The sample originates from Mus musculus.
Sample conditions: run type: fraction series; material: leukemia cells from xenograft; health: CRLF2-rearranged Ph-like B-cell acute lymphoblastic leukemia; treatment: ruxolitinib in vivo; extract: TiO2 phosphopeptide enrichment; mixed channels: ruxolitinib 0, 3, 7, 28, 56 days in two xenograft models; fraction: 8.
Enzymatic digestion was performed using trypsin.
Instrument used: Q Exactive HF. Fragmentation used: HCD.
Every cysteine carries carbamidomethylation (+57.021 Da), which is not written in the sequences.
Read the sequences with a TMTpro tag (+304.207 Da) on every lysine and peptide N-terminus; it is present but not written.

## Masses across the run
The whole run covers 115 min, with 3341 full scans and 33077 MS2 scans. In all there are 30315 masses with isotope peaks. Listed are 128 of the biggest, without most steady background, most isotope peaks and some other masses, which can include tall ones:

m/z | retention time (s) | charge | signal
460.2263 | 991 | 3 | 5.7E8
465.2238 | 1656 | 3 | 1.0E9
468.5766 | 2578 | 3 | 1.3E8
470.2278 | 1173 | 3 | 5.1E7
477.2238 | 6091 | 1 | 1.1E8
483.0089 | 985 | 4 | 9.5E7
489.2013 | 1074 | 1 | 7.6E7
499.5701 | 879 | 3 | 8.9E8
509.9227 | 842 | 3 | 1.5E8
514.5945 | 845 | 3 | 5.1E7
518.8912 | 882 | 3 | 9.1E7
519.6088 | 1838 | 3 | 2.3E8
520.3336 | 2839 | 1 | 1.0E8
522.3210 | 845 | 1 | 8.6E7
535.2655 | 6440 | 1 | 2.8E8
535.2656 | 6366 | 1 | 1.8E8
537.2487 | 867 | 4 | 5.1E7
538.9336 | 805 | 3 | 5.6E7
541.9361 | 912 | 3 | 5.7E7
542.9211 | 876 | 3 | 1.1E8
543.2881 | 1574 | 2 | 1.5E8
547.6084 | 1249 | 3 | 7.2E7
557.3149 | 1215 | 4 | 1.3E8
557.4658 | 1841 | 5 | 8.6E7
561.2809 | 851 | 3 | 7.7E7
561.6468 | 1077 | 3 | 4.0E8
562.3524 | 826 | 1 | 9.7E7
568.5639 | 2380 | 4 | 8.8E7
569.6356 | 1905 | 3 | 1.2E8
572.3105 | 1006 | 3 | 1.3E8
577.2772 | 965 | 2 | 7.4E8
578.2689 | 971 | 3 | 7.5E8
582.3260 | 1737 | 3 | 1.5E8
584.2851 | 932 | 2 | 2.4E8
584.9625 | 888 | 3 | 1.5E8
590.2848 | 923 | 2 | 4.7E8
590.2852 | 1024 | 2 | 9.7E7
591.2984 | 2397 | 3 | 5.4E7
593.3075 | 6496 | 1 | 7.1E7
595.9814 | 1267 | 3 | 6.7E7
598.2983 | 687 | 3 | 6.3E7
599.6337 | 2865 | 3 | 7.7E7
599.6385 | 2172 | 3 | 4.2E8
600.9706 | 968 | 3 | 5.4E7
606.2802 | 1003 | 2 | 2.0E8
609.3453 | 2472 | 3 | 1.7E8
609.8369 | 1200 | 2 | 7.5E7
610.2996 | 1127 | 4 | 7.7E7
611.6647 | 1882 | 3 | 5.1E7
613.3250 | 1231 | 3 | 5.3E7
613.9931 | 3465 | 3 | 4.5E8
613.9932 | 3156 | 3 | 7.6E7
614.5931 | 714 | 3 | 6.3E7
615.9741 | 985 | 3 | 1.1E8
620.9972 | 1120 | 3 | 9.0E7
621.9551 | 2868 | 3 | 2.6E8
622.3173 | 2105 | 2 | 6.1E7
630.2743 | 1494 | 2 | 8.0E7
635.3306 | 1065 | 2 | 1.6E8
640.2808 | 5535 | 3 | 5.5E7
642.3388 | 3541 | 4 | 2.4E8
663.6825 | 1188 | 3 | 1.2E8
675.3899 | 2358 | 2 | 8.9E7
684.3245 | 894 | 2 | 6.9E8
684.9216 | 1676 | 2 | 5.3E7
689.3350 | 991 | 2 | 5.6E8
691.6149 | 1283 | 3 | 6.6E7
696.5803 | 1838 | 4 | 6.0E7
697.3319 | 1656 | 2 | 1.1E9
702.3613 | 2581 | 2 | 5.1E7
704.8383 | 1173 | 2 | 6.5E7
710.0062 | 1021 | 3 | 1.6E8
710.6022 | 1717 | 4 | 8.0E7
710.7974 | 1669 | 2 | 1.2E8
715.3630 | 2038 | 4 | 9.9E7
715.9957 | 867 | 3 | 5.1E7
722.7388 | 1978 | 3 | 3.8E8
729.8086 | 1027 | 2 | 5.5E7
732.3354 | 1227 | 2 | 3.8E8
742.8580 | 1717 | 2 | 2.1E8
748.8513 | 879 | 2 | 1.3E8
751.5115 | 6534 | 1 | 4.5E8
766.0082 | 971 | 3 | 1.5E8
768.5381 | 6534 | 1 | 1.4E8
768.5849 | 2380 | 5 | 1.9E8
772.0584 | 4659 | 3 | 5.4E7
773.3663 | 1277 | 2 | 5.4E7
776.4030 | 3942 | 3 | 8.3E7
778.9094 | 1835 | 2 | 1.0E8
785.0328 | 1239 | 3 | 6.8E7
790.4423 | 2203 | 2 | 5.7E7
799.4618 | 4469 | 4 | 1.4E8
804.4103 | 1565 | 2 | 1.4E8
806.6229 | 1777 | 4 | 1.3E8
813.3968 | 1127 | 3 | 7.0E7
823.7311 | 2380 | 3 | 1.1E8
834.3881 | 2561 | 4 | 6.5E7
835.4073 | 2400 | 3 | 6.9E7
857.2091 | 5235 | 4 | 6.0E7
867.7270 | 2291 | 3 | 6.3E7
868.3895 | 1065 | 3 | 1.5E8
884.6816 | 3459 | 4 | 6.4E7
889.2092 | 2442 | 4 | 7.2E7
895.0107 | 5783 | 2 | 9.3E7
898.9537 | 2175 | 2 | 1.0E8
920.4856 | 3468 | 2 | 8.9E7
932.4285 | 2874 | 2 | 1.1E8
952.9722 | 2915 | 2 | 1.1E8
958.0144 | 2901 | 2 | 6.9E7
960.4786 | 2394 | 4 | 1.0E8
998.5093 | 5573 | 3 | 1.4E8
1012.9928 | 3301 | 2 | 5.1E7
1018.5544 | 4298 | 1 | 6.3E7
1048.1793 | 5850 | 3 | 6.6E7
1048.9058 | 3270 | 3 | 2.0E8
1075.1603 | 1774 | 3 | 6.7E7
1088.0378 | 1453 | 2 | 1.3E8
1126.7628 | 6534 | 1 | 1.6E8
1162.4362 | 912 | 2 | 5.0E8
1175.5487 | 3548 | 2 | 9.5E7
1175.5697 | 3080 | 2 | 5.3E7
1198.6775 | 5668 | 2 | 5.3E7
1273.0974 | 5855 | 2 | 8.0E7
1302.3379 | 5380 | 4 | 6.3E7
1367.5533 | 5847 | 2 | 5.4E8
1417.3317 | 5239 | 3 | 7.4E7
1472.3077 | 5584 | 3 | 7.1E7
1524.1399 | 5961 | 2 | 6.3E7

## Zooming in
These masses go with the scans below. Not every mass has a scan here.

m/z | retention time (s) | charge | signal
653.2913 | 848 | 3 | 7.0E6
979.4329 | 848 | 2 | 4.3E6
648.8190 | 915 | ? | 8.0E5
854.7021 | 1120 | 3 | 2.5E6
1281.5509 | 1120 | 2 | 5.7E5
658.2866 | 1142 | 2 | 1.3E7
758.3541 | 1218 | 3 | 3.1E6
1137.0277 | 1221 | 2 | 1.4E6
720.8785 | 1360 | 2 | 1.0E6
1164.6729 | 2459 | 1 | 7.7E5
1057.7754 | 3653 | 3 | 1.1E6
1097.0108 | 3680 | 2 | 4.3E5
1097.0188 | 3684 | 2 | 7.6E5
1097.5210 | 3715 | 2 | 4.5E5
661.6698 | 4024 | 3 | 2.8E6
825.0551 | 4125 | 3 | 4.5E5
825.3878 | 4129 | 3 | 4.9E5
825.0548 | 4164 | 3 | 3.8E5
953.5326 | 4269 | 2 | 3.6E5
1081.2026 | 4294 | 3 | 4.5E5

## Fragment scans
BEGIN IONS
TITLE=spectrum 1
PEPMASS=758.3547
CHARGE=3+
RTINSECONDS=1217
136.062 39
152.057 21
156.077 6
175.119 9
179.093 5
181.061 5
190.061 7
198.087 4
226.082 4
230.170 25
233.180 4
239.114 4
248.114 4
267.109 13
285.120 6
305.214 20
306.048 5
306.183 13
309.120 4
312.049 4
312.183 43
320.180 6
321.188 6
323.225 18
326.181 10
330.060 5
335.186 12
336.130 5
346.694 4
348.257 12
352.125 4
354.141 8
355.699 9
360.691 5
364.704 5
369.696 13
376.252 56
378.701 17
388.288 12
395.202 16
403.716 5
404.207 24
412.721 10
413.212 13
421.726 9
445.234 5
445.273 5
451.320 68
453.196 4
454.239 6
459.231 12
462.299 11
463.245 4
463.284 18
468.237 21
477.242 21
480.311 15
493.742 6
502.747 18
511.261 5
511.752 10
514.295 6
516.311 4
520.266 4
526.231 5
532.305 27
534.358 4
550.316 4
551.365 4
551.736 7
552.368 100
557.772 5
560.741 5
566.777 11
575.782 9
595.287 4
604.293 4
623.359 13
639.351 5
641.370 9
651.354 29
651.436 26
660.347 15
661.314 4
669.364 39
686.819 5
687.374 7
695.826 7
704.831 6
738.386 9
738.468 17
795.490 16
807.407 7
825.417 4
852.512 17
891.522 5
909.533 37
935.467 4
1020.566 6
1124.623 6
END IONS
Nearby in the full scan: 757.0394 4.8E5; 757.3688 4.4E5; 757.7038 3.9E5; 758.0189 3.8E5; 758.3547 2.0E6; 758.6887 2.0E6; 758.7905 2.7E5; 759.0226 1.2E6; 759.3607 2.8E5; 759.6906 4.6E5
Hits:
1) ASSHS(ph)S(ph)QSQGGGSVTK [0.95]
Annotation: whole tag 305.214, b4-H2O++ 335.186, a1+ 348.257, b1+ 376.252, b5-H3PO4++ 378.701, b2-H2O+ 445.273, y1+ 451.320, b2+ 463.284, b7-H3PO4++ 526.231, b3-H2O+ 532.305, y2-H2O+ 534.358, b3+ 550.316, y2+ 552.368, y3+ 651.436, b4-H2O+ 669.364, b4+ 687.374, y4+ 738.468, y5+ 795.490, y6+ 852.512, y7-H2O+ 891.522, y7+ 909.533, y8-NH3+ 1020.566, y9+ 1124.623

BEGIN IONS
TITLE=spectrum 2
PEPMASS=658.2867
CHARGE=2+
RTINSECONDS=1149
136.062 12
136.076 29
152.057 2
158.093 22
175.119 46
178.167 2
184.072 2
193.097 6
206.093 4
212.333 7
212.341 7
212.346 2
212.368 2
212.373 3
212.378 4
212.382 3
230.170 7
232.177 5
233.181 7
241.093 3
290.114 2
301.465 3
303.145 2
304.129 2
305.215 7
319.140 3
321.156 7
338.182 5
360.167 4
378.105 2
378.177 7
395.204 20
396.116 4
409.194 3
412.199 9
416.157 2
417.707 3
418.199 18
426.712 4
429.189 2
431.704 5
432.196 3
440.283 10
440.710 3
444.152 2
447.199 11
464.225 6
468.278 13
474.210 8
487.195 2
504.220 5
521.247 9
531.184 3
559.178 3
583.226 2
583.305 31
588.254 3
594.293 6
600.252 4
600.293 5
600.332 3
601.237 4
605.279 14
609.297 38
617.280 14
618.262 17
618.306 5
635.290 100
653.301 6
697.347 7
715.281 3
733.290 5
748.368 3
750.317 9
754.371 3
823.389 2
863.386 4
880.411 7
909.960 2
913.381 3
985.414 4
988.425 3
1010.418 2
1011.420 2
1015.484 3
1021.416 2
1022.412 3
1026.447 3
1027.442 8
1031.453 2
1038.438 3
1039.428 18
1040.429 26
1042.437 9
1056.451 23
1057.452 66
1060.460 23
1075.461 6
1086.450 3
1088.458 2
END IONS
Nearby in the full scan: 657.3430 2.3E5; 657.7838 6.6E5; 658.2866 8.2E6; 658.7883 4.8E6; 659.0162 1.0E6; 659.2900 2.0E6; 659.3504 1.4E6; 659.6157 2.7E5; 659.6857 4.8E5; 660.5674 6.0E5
Hits:
1) YDNGS(ph)GYR [0.99]
Annotation: imm Y 136.076, y1-NH3+ 158.093, y1+ 175.119, whole tag 305.215, y2-NH3+ 321.156, y2+ 338.182, y3-NH3+ 378.177, y3+ 395.204, a1+ 440.283, y4-H3PO4+ 464.225, b1+ 468.278, y5-H3PO4+ 521.247, b2+ 583.305, precursor-H3PO4++ 609.297, y6-H3PO4+ 635.290, b3+ 697.347, y7-H3PO4+ 750.317, b4+ 754.371, b5-H3PO4+ 823.389, b6-H3PO4+ 880.411

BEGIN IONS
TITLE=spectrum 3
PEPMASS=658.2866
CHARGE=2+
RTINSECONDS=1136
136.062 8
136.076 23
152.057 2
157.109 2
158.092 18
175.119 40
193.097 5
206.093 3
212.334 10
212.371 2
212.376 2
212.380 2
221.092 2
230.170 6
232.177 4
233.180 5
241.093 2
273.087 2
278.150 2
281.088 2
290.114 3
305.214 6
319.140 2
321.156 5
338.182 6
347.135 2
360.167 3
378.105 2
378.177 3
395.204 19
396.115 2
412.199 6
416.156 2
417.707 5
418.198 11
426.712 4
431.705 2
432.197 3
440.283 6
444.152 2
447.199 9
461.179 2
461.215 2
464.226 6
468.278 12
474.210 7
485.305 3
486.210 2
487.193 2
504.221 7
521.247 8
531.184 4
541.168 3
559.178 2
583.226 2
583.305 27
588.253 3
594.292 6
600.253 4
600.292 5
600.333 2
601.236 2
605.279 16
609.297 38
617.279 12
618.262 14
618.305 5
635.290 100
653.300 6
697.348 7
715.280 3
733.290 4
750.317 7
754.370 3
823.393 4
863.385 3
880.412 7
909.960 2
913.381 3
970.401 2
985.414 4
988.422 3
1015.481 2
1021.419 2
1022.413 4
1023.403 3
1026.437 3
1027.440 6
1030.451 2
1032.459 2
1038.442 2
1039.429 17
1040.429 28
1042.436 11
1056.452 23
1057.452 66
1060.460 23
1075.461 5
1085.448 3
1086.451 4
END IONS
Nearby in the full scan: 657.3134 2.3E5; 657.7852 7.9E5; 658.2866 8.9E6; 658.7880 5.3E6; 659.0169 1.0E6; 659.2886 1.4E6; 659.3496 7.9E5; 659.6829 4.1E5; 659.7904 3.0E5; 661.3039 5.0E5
Same precursor as scan 2 and at about the same time. Recurring here: scan 2's b1+, b2+, b3+, b4+, y1+, y2+ and y3+.
Hits:
1) YDNGS(ph)GYR [0.99]
Annotation: imm Y 136.076, y1-H2O+ 157.109, y1-NH3+ 158.092, y1+ 175.119, int. GY-CO 193.097, int. GY 221.092, whole tag 305.214, y2-NH3+ 321.156, y2+ 338.182, y3-NH3+ 378.177, y3+ 395.204, a1+ 440.283, y4-H3PO4+ 464.226, b1+ 468.278, y5-H3PO4+ 521.247, b2+ 583.305, precursor-H3PO4++ 609.297, y6-H3PO4+ 635.290, b3+ 697.348, y7-H3PO4+ 750.317, b4+ 754.370, b5-H3PO4+ 823.393, b6-H3PO4+ 880.412

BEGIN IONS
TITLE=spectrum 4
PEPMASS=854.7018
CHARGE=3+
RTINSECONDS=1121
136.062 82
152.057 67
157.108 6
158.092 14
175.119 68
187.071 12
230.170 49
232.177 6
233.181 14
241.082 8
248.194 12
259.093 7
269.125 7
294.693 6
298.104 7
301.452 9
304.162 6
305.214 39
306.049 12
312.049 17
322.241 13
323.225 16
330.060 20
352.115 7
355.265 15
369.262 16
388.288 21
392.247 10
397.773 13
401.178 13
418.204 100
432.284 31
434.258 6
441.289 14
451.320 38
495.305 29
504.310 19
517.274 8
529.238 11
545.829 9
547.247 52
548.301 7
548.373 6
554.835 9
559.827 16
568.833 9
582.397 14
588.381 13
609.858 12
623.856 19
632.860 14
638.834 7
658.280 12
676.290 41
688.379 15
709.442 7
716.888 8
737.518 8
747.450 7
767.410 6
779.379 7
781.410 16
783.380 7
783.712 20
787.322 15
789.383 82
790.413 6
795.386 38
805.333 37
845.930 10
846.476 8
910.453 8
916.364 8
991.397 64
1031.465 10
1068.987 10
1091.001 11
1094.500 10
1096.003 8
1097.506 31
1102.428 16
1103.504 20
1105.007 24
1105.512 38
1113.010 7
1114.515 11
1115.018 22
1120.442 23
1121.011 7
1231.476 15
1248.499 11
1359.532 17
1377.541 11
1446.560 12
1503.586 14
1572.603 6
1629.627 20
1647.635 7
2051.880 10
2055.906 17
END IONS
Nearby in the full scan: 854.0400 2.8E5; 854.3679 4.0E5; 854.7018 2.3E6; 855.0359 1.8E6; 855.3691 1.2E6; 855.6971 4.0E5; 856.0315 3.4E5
Hits:
1) KGS(ph)GS(ph)EQEGEEEEGGER [0.99]
Annotation: y1-H2O+ 157.108, y1-NH3+ 158.092, y1+ 175.119, y2+ 304.162, whole tag 305.214, b1++ 369.262, b2++ 397.773, y4-NH3+ 401.178, y4+ 418.204, b3-H3PO4++ 432.284, y5-H2O+ 529.238, y5+ 547.247, y6-H2O+ 658.280, y6+ 676.290, b1+ 737.518, y7-H2O+ 787.322, y7+ 805.333, y8-H2O+ 916.364, y9+ 991.397, y10-H2O+ 1102.428, y10+ 1120.442, y11-NH3+ 1231.476, y11+ 1248.499, y12-H2O+ 1359.532, y12+ 1377.541, y13-H3PO4+ 1446.560, y14-H3PO4+ 1503.586

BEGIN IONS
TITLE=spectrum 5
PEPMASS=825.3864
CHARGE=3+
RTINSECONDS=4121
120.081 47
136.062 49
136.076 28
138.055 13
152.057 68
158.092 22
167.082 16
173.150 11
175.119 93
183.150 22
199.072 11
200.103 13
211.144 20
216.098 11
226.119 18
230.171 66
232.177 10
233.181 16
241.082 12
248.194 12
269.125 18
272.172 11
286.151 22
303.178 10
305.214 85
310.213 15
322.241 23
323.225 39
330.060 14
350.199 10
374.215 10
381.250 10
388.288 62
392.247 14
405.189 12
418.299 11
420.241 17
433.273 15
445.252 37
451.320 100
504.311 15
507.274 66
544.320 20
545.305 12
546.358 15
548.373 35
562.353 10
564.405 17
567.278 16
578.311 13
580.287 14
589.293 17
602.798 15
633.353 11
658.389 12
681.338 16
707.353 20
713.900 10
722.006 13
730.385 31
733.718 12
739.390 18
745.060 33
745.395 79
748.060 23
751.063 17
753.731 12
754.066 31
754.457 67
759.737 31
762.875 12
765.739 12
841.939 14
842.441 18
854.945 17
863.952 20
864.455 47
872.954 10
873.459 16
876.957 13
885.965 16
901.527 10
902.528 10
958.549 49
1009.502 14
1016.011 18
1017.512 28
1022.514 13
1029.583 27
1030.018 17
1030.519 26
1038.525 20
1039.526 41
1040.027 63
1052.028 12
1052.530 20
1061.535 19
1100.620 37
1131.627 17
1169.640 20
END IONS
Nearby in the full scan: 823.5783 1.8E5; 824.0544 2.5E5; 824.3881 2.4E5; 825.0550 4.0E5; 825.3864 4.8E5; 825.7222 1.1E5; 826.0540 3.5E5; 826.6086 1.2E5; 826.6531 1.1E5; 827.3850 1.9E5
Hits:
1) SDSSTS(ph)RTS(ph)AAGFPLVAAQR selected as M+1 [0.45]
2) SDSST(ph)SRTS(ph)AAGFPLVAAQR selected as M+1 [0.20]
3) SDS(ph)STSRTS(ph)AAGFPLVAAQR selected as M+1 [0.10]
The site of the modification is ambiguous.
Annotation for the leading candidate: imm F 120.081, y1-NH3+ 158.092, y1+ 175.119, int. AAG 200.103, y2-NH3+ 286.151, y2+ 303.178, whole tag 305.214, int. PLV 310.213, y3+ 374.215, int. PLVA 381.250, b1+ 392.247, y4+ 445.252, b2+ 507.274, y5+ 544.320, b4+ 681.338, y14-H3PO4++ 713.900, y7+ 754.457, y8+ 901.527, y8+ isotope 902.528, y9+ 958.549, y10+ 1029.583, y11+ 1100.620, y12-H3PO4+ 1169.640

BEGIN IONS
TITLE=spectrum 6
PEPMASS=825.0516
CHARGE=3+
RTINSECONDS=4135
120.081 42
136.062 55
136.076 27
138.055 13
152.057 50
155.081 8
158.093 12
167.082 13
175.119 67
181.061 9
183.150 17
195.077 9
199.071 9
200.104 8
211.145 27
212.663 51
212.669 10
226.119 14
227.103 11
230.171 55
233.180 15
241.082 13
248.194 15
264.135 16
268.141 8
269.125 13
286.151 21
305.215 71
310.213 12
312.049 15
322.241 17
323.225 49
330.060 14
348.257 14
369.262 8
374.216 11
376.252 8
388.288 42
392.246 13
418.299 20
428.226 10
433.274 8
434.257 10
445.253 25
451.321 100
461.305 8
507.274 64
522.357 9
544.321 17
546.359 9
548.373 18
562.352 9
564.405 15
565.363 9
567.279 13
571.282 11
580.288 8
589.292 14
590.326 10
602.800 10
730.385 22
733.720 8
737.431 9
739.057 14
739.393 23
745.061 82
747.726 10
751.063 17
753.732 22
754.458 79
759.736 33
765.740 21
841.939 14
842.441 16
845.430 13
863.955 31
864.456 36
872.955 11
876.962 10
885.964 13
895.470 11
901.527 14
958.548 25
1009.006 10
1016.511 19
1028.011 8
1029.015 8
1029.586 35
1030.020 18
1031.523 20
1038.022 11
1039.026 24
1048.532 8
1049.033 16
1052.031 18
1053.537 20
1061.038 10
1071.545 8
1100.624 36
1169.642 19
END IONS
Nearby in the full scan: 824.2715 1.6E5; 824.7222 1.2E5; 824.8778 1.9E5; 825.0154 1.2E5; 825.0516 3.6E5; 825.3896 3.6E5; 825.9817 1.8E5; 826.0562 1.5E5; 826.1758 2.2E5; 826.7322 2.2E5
Hits:
1) SDS(ph)STSRTS(ph)AAGFPLVAAQR [0.40]
2) SDSS(ph)TSRTS(ph)AAGFPLVAAQR [0.15]
3) SDS(ph)S(ph)TSRTSAAGFPLVAAQR [0.10]
4) SDS(ph)STS(ph)RTSAAGFPLVAAQR [0.10]
The site of the modification is ambiguous.
Annotation for the leading candidate: imm F 120.081, y1-NH3+ 158.093, y1+ 175.119, int. AAG 200.104, y2-NH3+ 286.151, whole tag 305.215, int. PLV 310.213, y3+ 374.216, b1+ 392.246, y4-NH3+ 428.226, y4+ 445.253, b2+ 507.274, y5+ 544.321, y7-NH3+ 737.431, y7+ 754.458, y8+ 901.527, y9+ 958.548, y10+ 1029.586, y11+ 1100.624, y12-H3PO4+ 1169.642

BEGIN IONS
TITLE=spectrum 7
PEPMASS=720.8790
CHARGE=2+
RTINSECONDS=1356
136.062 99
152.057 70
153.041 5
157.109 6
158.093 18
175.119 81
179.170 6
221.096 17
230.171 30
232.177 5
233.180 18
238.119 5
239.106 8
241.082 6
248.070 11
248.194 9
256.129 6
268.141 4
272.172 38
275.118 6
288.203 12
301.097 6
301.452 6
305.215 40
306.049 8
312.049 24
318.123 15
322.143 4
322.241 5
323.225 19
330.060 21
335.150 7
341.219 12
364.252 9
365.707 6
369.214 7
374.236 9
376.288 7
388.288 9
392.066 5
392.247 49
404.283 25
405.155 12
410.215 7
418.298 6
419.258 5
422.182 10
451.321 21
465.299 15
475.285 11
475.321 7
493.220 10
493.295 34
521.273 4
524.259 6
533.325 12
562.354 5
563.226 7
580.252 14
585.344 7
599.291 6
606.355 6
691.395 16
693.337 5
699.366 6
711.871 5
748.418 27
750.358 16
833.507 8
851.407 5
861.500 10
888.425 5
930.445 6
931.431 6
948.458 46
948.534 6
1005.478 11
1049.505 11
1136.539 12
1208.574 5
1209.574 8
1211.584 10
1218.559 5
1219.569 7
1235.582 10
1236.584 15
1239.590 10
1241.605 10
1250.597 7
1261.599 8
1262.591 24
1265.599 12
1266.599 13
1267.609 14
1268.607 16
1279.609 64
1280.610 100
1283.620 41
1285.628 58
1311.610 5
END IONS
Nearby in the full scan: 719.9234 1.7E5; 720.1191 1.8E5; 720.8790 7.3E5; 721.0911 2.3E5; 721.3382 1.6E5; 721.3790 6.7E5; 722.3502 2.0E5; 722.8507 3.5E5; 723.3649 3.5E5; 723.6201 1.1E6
Hits:
1) STPTGISASCR [0.99]
Annotation: y1-H2O+ 157.109, y1-NH3+ 158.093, y1+ 175.119, int. PTG-H2O 238.119, int. PTG 256.129, whole tag 305.215, y2-NH3+ 318.123, y2+ 335.150, a1+ 364.252, int. PTGI 369.214, b1+ 392.247, y3-NH3+ 405.155, y3+ 422.182, a2+ 465.299, b2-H2O+ 475.285, y4+ 493.220, b2+ 493.295, a3+ 562.354, y5-NH3+ 563.226, y5+ 580.252, b4+ 691.395, y6+ 693.337, precursor-H2O++ 711.871, b5+ 748.418, y7+ 750.358, a6+ 833.507, y8+ 851.407, b6+ 861.500, y9-H2O+ 930.445, y9-NH3+ 931.431, y9+ 948.458, b7+ 948.534, y10+ 1049.505

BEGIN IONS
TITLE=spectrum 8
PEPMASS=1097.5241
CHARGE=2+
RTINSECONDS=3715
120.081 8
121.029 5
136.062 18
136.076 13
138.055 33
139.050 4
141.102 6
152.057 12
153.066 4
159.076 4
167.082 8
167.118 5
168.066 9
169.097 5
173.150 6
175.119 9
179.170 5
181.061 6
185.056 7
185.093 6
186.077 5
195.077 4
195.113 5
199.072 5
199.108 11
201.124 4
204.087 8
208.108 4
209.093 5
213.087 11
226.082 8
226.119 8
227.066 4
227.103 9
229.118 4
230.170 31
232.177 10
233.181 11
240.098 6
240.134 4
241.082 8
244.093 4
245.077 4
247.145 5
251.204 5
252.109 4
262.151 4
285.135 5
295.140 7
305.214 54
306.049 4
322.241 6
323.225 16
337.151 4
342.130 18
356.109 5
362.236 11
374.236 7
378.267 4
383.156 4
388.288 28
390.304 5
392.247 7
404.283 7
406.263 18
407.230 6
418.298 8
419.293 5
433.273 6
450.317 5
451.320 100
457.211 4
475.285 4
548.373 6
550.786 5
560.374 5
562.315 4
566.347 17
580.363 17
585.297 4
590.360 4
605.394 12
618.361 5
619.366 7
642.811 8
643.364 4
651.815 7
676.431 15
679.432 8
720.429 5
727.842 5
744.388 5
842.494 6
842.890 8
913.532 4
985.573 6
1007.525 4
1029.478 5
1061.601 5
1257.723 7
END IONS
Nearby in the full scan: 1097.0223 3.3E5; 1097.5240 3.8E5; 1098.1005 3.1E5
Hits:
1) TS(ph)SEASM(ox)DAAYLDK selected as M+1 [0.50]
2) TSS(ph)EASM(ox)DAAYLDK selected as M+1 [0.35]
3) TSSEAS(ph)M(ox)DAAYLDK selected as M+1 [0.10]
The site of the modification is ambiguous.
Annotation for the leading candidate: imm Y 136.076, whole tag 305.214, a1+ 378.267, b1+ 406.263, y1+ 451.320, b2-H3PO4+ 475.285, b3-H3PO4+ 562.315, y2+ 566.347, y3+ 679.432, y4+ 842.494, y5+ 913.532

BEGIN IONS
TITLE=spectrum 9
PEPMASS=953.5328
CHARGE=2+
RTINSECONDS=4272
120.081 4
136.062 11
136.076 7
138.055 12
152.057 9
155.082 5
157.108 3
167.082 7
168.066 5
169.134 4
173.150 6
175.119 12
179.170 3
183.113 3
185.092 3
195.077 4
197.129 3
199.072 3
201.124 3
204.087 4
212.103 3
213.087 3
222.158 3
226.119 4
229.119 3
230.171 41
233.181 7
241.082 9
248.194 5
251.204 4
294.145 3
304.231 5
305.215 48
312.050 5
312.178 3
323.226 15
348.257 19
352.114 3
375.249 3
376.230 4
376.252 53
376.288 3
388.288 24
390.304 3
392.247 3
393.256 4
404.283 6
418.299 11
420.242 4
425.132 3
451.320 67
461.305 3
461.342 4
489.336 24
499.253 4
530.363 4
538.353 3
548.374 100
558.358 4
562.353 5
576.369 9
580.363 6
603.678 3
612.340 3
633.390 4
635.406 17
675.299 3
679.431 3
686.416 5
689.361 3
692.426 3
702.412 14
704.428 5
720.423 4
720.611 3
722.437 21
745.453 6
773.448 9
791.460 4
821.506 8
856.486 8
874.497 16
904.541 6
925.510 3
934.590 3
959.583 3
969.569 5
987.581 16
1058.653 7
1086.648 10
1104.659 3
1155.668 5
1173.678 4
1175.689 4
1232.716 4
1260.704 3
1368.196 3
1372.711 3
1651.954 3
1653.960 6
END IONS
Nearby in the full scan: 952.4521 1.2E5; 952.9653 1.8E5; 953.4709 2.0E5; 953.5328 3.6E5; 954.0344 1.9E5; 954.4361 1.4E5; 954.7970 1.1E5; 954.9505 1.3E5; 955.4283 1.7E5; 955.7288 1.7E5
Hits:
1) ALSGSAT(ph)LVSSPK [0.99]
Annotation: int. SP-H2O 167.082, int. LS-H2O 183.113, int. SP 185.092, int. LS 201.124, whole tag 305.215, a1+ 348.257, b1+ 376.252, y1+ 451.320, a2+ 461.342, b2+ 489.336, y2-H2O+ 530.363, y2+ 548.374, b3-H2O+ 558.358, b3+ 576.369, b4+ 633.390, y3+ 635.406, a5+ 692.426, b5-H2O+ 702.412, y4-H2O+ 704.428, b5+ 720.423, y4+ 722.437, b6-H2O+ 773.448, b6+ 791.460, y5+ 821.506, b7-H3PO4+ 874.497, precursor-H3PO4++ 904.541, y6+ 934.590, b8-H3PO4+ 987.581, b9-H3PO4+ 1086.648, b10-H3PO4+ 1173.678, y9-H3PO4+ 1175.689, y10-H3PO4+ 1232.716, b11-H3PO4+ 1260.704

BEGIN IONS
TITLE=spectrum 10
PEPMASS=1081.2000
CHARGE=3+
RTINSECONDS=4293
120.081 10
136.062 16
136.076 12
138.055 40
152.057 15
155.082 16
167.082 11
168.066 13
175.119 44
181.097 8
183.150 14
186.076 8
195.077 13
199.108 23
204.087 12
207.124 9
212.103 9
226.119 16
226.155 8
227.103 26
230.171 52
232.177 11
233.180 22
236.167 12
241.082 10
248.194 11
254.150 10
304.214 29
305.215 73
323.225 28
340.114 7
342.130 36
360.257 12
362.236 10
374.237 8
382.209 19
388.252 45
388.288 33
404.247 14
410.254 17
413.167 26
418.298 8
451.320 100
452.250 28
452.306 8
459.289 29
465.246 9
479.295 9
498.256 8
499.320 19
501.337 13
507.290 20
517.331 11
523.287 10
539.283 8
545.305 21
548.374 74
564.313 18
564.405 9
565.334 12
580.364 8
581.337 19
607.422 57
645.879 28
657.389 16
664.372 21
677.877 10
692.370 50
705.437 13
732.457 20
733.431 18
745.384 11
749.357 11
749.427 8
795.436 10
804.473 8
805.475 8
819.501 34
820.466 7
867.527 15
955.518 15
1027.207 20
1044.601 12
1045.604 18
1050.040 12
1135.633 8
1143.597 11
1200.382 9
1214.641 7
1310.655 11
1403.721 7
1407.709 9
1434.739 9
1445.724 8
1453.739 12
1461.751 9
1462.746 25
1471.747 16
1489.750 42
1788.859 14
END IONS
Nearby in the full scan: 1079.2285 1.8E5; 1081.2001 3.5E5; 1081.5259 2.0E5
Hits:
1) M(ox)APT(ph)PIPTRSPSDSSTASTPIAEQIER selected as M+1 [0.70]
2) M(ox)APTPIPTRS(ph)PSDSSTASTPIAEQIER selected as M+1 [0.15]
The site of the modification is ambiguous.
Annotation for the leading candidate: y1+ 175.119, whole tag 305.215, b1+ 452.250, b2-CH4SO+ 459.289, b2+ 523.287, y4+ 545.305, b10-H3PO4++ 677.877, y6+ 745.384, y8+ 955.518, y10+ 1143.597, y11+ 1214.641, y25-H3PO4++ 1310.655, y14-H2O+ 1471.747, y14+ 1489.750, y17+ 1788.859

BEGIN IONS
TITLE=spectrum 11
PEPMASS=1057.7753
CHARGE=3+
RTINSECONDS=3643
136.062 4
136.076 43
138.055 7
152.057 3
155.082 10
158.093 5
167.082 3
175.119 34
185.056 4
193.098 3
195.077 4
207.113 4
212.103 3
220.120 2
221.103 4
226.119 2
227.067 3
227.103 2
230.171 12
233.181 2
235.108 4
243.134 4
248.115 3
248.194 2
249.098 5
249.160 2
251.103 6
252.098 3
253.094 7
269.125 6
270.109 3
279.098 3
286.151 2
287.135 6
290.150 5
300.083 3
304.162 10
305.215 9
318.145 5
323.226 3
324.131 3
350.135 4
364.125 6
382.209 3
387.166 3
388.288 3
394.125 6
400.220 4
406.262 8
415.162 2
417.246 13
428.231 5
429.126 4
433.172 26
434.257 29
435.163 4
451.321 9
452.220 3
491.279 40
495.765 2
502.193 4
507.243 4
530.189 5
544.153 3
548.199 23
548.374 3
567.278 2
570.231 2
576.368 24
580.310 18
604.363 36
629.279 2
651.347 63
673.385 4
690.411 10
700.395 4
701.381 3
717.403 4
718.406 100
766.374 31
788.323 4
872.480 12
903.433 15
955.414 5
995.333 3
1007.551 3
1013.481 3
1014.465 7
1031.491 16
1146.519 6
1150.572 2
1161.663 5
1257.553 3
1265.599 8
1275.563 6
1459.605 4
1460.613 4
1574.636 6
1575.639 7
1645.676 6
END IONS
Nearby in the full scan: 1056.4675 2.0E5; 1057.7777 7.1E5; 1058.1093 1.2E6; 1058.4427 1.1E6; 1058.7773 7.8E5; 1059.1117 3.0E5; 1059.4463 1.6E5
Hits:
1) EGINPGYDDYADS(ph)DEDQHDAYLER [0.98]
Annotation: imm Y 136.076, int. PG 155.082, y1-NH3+ 158.093, y1+ 175.119, int. YA-CO 207.113, int. NP 212.103, int. YA 235.108, int. LE 243.134, int. YD-CO 251.103, int. HD 253.094, int. NPG 269.125, int. YD 279.098, y2-H2O+ 286.151, y2-NH3+ 287.135, y2+ 304.162, whole tag 305.215, int. PGY 318.145, int. HDA 324.131, int. DYA 350.135, int. GINP 382.209, int. YDD 394.125, y3-NH3+ 400.220, a1+ 406.262, y3+ 417.246, int. PGYD 433.172, b1+ 434.257, y7++ 452.220, b2+ 491.279, y8-H2O++ 507.243, int. PGYDD 548.199, a3+ 576.368, y4+ 580.310, b3+ 604.363, y10-H2O++ 629.279, y5+ 651.347, a4+ 690.411, b4-H2O+ 700.395, b4-NH3+ 701.381, b4+ 718.406, y6+ 766.374, b6+ 872.480, y7+ 903.433, y8-H2O+ 1013.481, y8-NH3+ 1014.465, y8+ 1031.491, y9+ 1146.519, b8+ 1150.572, y10-H2O+ 1257.553, b9+ 1265.599, y10+ 1275.563, y12-H3PO4+ 1459.605, y12-H3PO4+ isotope 1460.613, y13-H3PO4+ 1574.636, y13-H3PO4+ isotope 1575.639, y14-H3PO4+ 1645.676

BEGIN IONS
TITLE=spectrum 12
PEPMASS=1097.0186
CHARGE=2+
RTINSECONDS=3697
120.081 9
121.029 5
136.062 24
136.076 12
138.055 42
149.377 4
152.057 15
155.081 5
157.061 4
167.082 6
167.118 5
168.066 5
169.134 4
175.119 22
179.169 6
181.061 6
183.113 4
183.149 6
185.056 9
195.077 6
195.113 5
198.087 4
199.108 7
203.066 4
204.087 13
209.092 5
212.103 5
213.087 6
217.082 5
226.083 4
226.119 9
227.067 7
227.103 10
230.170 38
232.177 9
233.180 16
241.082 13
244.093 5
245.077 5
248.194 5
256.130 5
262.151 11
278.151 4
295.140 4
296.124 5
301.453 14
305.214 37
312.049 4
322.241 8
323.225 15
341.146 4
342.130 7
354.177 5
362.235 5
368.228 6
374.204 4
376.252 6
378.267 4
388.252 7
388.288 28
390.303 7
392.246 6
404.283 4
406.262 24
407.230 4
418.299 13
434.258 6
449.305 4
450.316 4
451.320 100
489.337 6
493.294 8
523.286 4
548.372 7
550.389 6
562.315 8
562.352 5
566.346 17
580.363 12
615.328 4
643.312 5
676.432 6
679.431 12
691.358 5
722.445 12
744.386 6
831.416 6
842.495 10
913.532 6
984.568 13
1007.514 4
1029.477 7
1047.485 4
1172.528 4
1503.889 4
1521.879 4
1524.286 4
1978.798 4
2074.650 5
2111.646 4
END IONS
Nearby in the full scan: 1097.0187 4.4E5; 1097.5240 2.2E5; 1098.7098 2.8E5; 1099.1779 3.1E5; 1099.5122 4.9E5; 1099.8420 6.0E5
Hits:
1) TSS(ph)EASM(ox)DAAYLDK [0.85]
2) TSSEAS(ph)M(ox)DAAYLDK [0.10]
The site of the modification is ambiguous.
Annotation for the leading candidate: imm Y 136.076, whole tag 305.214, a1+ 378.267, b1+ 406.262, y1+ 451.320, b2+ 493.294, b3-H3PO4+ 562.315, y2+ 566.346, y3+ 679.431, b4-H3PO4+ 691.358, y4+ 842.495, y5+ 913.532, y6+ 984.568

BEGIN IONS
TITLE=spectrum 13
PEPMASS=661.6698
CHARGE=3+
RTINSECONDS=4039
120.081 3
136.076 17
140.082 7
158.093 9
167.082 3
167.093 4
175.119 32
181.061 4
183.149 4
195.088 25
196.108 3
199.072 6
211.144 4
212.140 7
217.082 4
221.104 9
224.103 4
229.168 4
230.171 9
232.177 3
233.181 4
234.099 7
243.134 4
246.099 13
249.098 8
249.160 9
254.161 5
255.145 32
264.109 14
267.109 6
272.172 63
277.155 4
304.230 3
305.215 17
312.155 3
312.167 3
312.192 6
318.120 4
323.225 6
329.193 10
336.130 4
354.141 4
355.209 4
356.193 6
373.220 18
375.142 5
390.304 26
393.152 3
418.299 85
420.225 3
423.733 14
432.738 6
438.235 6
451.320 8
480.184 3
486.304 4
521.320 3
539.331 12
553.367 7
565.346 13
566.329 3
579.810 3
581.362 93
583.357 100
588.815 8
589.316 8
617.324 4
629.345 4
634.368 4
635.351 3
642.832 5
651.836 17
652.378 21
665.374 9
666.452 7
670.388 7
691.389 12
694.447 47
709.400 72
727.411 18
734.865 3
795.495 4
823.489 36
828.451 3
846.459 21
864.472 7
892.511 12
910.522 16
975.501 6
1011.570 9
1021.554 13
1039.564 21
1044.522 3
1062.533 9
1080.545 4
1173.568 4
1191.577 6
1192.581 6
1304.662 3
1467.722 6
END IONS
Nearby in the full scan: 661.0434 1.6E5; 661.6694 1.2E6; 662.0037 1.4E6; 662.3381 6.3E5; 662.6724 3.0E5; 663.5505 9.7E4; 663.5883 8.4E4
Hits:
1) IYLESEHGS(ph)PLTPR [0.99]
Annotation: imm Y 136.076, y1-NH3+ 158.093, int. HG-CO 167.093, y1+ 175.119, int. PL-CO 183.149, int. HG 195.088, int. ES-H2O 199.072, int. PL 211.144, int. ES 217.082, int. LE 243.134, int. EH-H2O 249.098, int. YL-CO 249.160, y2-H2O+ 254.161, y2-NH3+ 255.145, int. EH 267.109, y2+ 272.172, int. YL 277.155, whole tag 305.215, int. PLT 312.192, int. SEH-H2O 336.130, int. SEH 354.141, y3-H2O+ 355.209, y3-NH3+ 356.193, y3+ 373.220, a1+ 390.304, b1+ 418.299, y8-H3PO4++ 423.733, y4+ 486.304, a2+ 553.367, y5-H2O+ 565.346, y5-NH3+ 566.329, b7-H2O++ 579.810, b2+ 581.362, y5+ 583.357, b7++ 588.815, b7++ isotope 589.316, b8++ 617.324, b9-H3PO4++ 651.836, y6-H3PO4+ 652.378, a3+ 666.452, b3+ 694.447, y7-H3PO4+ 709.400, a4+ 795.495, b4+ 823.489, y8-H3PO4+ 846.459, b5-H2O+ 892.511, b5+ 910.522, y9-H3PO4+ 975.501, a6+ 1011.570, b6-H2O+ 1021.554, b6+ 1039.564, y10-H3PO4+ 1062.533, y11-H3PO4+ 1191.577, y11-H3PO4+ isotope 1192.581, y12-H3PO4+ 1304.662, y13-H3PO4+ 1467.722

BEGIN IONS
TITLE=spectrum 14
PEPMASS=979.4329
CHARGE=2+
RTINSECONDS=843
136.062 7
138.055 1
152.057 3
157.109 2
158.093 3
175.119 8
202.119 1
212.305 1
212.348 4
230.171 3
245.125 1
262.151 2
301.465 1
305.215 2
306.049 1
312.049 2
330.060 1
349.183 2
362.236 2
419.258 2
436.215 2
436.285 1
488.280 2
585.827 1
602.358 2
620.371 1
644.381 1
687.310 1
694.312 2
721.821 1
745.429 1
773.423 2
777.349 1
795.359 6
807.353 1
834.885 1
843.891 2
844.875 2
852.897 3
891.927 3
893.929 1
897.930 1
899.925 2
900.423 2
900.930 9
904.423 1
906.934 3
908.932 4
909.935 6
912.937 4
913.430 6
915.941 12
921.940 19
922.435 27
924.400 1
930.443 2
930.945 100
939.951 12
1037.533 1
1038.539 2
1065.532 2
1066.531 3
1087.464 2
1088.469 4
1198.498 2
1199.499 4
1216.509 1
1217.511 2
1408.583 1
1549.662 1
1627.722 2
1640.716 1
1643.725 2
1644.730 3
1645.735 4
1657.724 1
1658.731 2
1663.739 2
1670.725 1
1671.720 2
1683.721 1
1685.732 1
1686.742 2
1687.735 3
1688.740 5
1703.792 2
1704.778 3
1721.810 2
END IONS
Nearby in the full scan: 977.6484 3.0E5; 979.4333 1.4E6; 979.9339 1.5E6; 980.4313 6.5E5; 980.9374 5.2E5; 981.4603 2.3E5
Hits:
1) GGS(ph)REYETGGGSSSSR [0.90]
Annotation: y1-H2O+ 157.109, y1-NH3+ 158.093, y1+ 175.119, y2-NH3+ 245.125, y2+ 262.151, whole tag 305.215, y3+ 349.183, b1+ 362.236, b2+ 419.258, y4+ 436.215, b3-H3PO4+ 488.280, b4-H3PO4+ 644.381, y8+ 694.312, b5-H3PO4+ 773.423, y9-H2O+ 777.349, y9+ 795.359, y10+ 924.400, precursor-H3PO4++ 930.443, b7-H3PO4+ 1065.532, y11+ 1087.464, y12-H2O+ 1198.498, y12+ 1216.509

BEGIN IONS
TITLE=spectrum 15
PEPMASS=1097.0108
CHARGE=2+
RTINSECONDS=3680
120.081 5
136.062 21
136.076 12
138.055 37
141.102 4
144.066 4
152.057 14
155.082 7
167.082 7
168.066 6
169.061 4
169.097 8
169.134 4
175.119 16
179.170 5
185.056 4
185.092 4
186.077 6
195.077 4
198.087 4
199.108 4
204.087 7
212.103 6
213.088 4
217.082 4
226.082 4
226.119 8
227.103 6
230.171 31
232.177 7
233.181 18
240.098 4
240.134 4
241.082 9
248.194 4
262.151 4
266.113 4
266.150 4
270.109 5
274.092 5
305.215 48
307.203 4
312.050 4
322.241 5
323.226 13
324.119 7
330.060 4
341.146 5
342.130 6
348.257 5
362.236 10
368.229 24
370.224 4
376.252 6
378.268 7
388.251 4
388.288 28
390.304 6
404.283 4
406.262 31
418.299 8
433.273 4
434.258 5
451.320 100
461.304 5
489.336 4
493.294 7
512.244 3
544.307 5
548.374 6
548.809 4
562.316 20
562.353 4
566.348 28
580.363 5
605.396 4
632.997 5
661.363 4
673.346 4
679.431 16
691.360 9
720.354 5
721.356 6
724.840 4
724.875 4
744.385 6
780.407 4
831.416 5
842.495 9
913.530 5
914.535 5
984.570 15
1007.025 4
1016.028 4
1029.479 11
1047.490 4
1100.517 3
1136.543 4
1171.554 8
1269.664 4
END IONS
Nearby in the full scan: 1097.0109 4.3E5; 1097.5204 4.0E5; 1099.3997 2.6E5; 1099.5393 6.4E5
The same precursor as scan 12 and at about the same time. A modification may sit on another residue here, which would move the fragments between the two sites. The peaks in common include scan 12's b1+, b2+, y1+, y2+, y3+, y4+, y5+ and y6+.
Hits:
1) TSSEAS(ph)M(ox)DAAYLDK [0.65]
2) TSS(ph)EASM(ox)DAAYLDK [0.25]
The site of the modification is ambiguous.
Annotation for the leading candidate: imm Y 136.076, whole tag 305.215, a1+ 378.268, b1+ 406.262, y1+ 451.320, b2+ 493.294, b3-H2O+ 562.316, y2+ 566.348, y3+ 679.431, b4-H2O+ 691.360, b5+ 780.407, y4+ 842.495, y5+ 913.530, y5+ isotope 914.535, y6+ 984.570

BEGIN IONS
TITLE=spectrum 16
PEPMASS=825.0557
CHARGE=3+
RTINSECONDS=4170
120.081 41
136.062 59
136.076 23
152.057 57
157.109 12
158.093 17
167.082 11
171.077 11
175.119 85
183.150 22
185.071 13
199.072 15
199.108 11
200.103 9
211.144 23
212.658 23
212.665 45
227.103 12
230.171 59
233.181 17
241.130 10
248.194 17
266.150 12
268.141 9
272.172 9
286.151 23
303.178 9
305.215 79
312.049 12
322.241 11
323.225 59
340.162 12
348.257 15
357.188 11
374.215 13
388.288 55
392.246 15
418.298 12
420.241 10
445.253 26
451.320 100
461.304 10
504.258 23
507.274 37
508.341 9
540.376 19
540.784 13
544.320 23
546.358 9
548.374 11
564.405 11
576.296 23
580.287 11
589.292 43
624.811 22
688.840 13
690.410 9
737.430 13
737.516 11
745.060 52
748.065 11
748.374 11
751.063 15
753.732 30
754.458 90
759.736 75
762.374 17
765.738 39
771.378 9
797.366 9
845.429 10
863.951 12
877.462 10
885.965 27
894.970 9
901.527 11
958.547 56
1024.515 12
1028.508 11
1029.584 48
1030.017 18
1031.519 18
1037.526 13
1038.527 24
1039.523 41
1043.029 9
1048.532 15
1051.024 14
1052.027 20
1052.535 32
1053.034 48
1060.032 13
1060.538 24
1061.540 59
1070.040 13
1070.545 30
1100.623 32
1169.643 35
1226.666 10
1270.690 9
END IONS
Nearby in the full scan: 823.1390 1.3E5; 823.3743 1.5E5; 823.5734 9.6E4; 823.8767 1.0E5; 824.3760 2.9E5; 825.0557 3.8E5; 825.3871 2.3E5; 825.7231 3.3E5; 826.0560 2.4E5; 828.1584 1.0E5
Hits:
1) SDS(ph)STSRTS(ph)AAGFPLVAAQR [0.65]
2) SDSS(ph)TSRTS(ph)AAGFPLVAAQR [0.15]
3) SDS(ph)STSRT(ph)SAAGFPLVAAQR [0.05]
The site of the modification is ambiguous.
Annotation for the leading candidate: imm F 120.081, y1-H2O+ 157.109, y1-NH3+ 158.093, y1+ 175.119, int. AAG 200.103, y2-NH3+ 286.151, y2+ 303.178, whole tag 305.215, y3-NH3+ 357.188, y3+ 374.215, b1+ 392.246, y4+ 445.253, b7-H3PO4++ 504.258, b2+ 507.274, y5+ 544.320, b3-H3PO4+ 576.296, y7-NH3+ 737.430, y7+ 754.458, y8+ 901.527, y9+ 958.547, y10+ 1029.584, y11+ 1100.623, y12-H3PO4+ 1169.643, y13-H3PO4+ 1270.690

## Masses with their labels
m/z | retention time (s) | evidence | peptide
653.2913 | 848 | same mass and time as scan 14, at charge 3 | GGS(ph)REYETGGGSSSSR
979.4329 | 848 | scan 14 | GGS(ph)REYETGGGSSSSR
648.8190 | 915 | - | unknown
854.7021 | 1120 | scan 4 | KGS(ph)GS(ph)EQEGEEEEGGER
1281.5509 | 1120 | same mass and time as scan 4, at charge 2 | KGS(ph)GS(ph)EQEGEEEEGGER
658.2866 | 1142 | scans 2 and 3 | YDNGS(ph)GYR
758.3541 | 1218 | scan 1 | ASSHS(ph)S(ph)QSQGGGSVTK
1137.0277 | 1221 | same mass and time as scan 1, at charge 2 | ASSHS(ph)S(ph)QSQGGGSVTK
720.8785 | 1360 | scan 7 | STPTGISASCR
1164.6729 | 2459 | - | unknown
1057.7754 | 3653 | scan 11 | EGINPGYDDYADS(ph)DEDQHDAYLER
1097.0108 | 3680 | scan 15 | TSSEAS(ph)M(ox)DAAYLDK (site uncertain)
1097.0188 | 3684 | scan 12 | TSS(ph)EASM(ox)DAAYLDK (site uncertain)
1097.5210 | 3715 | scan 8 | TS(ph)SEASM(ox)DAAYLDK selected as M+1 (site uncertain)
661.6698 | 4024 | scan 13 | IYLESEHGS(ph)PLTPR
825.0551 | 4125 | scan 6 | SDS(ph)STSRTS(ph)AAGFPLVAAQR (only a guess)
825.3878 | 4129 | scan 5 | SDSSTS(ph)RTS(ph)AAGFPLVAAQR selected as M+1 (only a guess)
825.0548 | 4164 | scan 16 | SDS(ph)STSRTS(ph)AAGFPLVAAQR (site uncertain)
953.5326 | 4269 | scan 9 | ALSGSAT(ph)LVSSPK
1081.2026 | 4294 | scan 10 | M(ox)APT(ph)PIPTRSPSDSSTASTPIAEQIER selected as M+1 (site uncertain)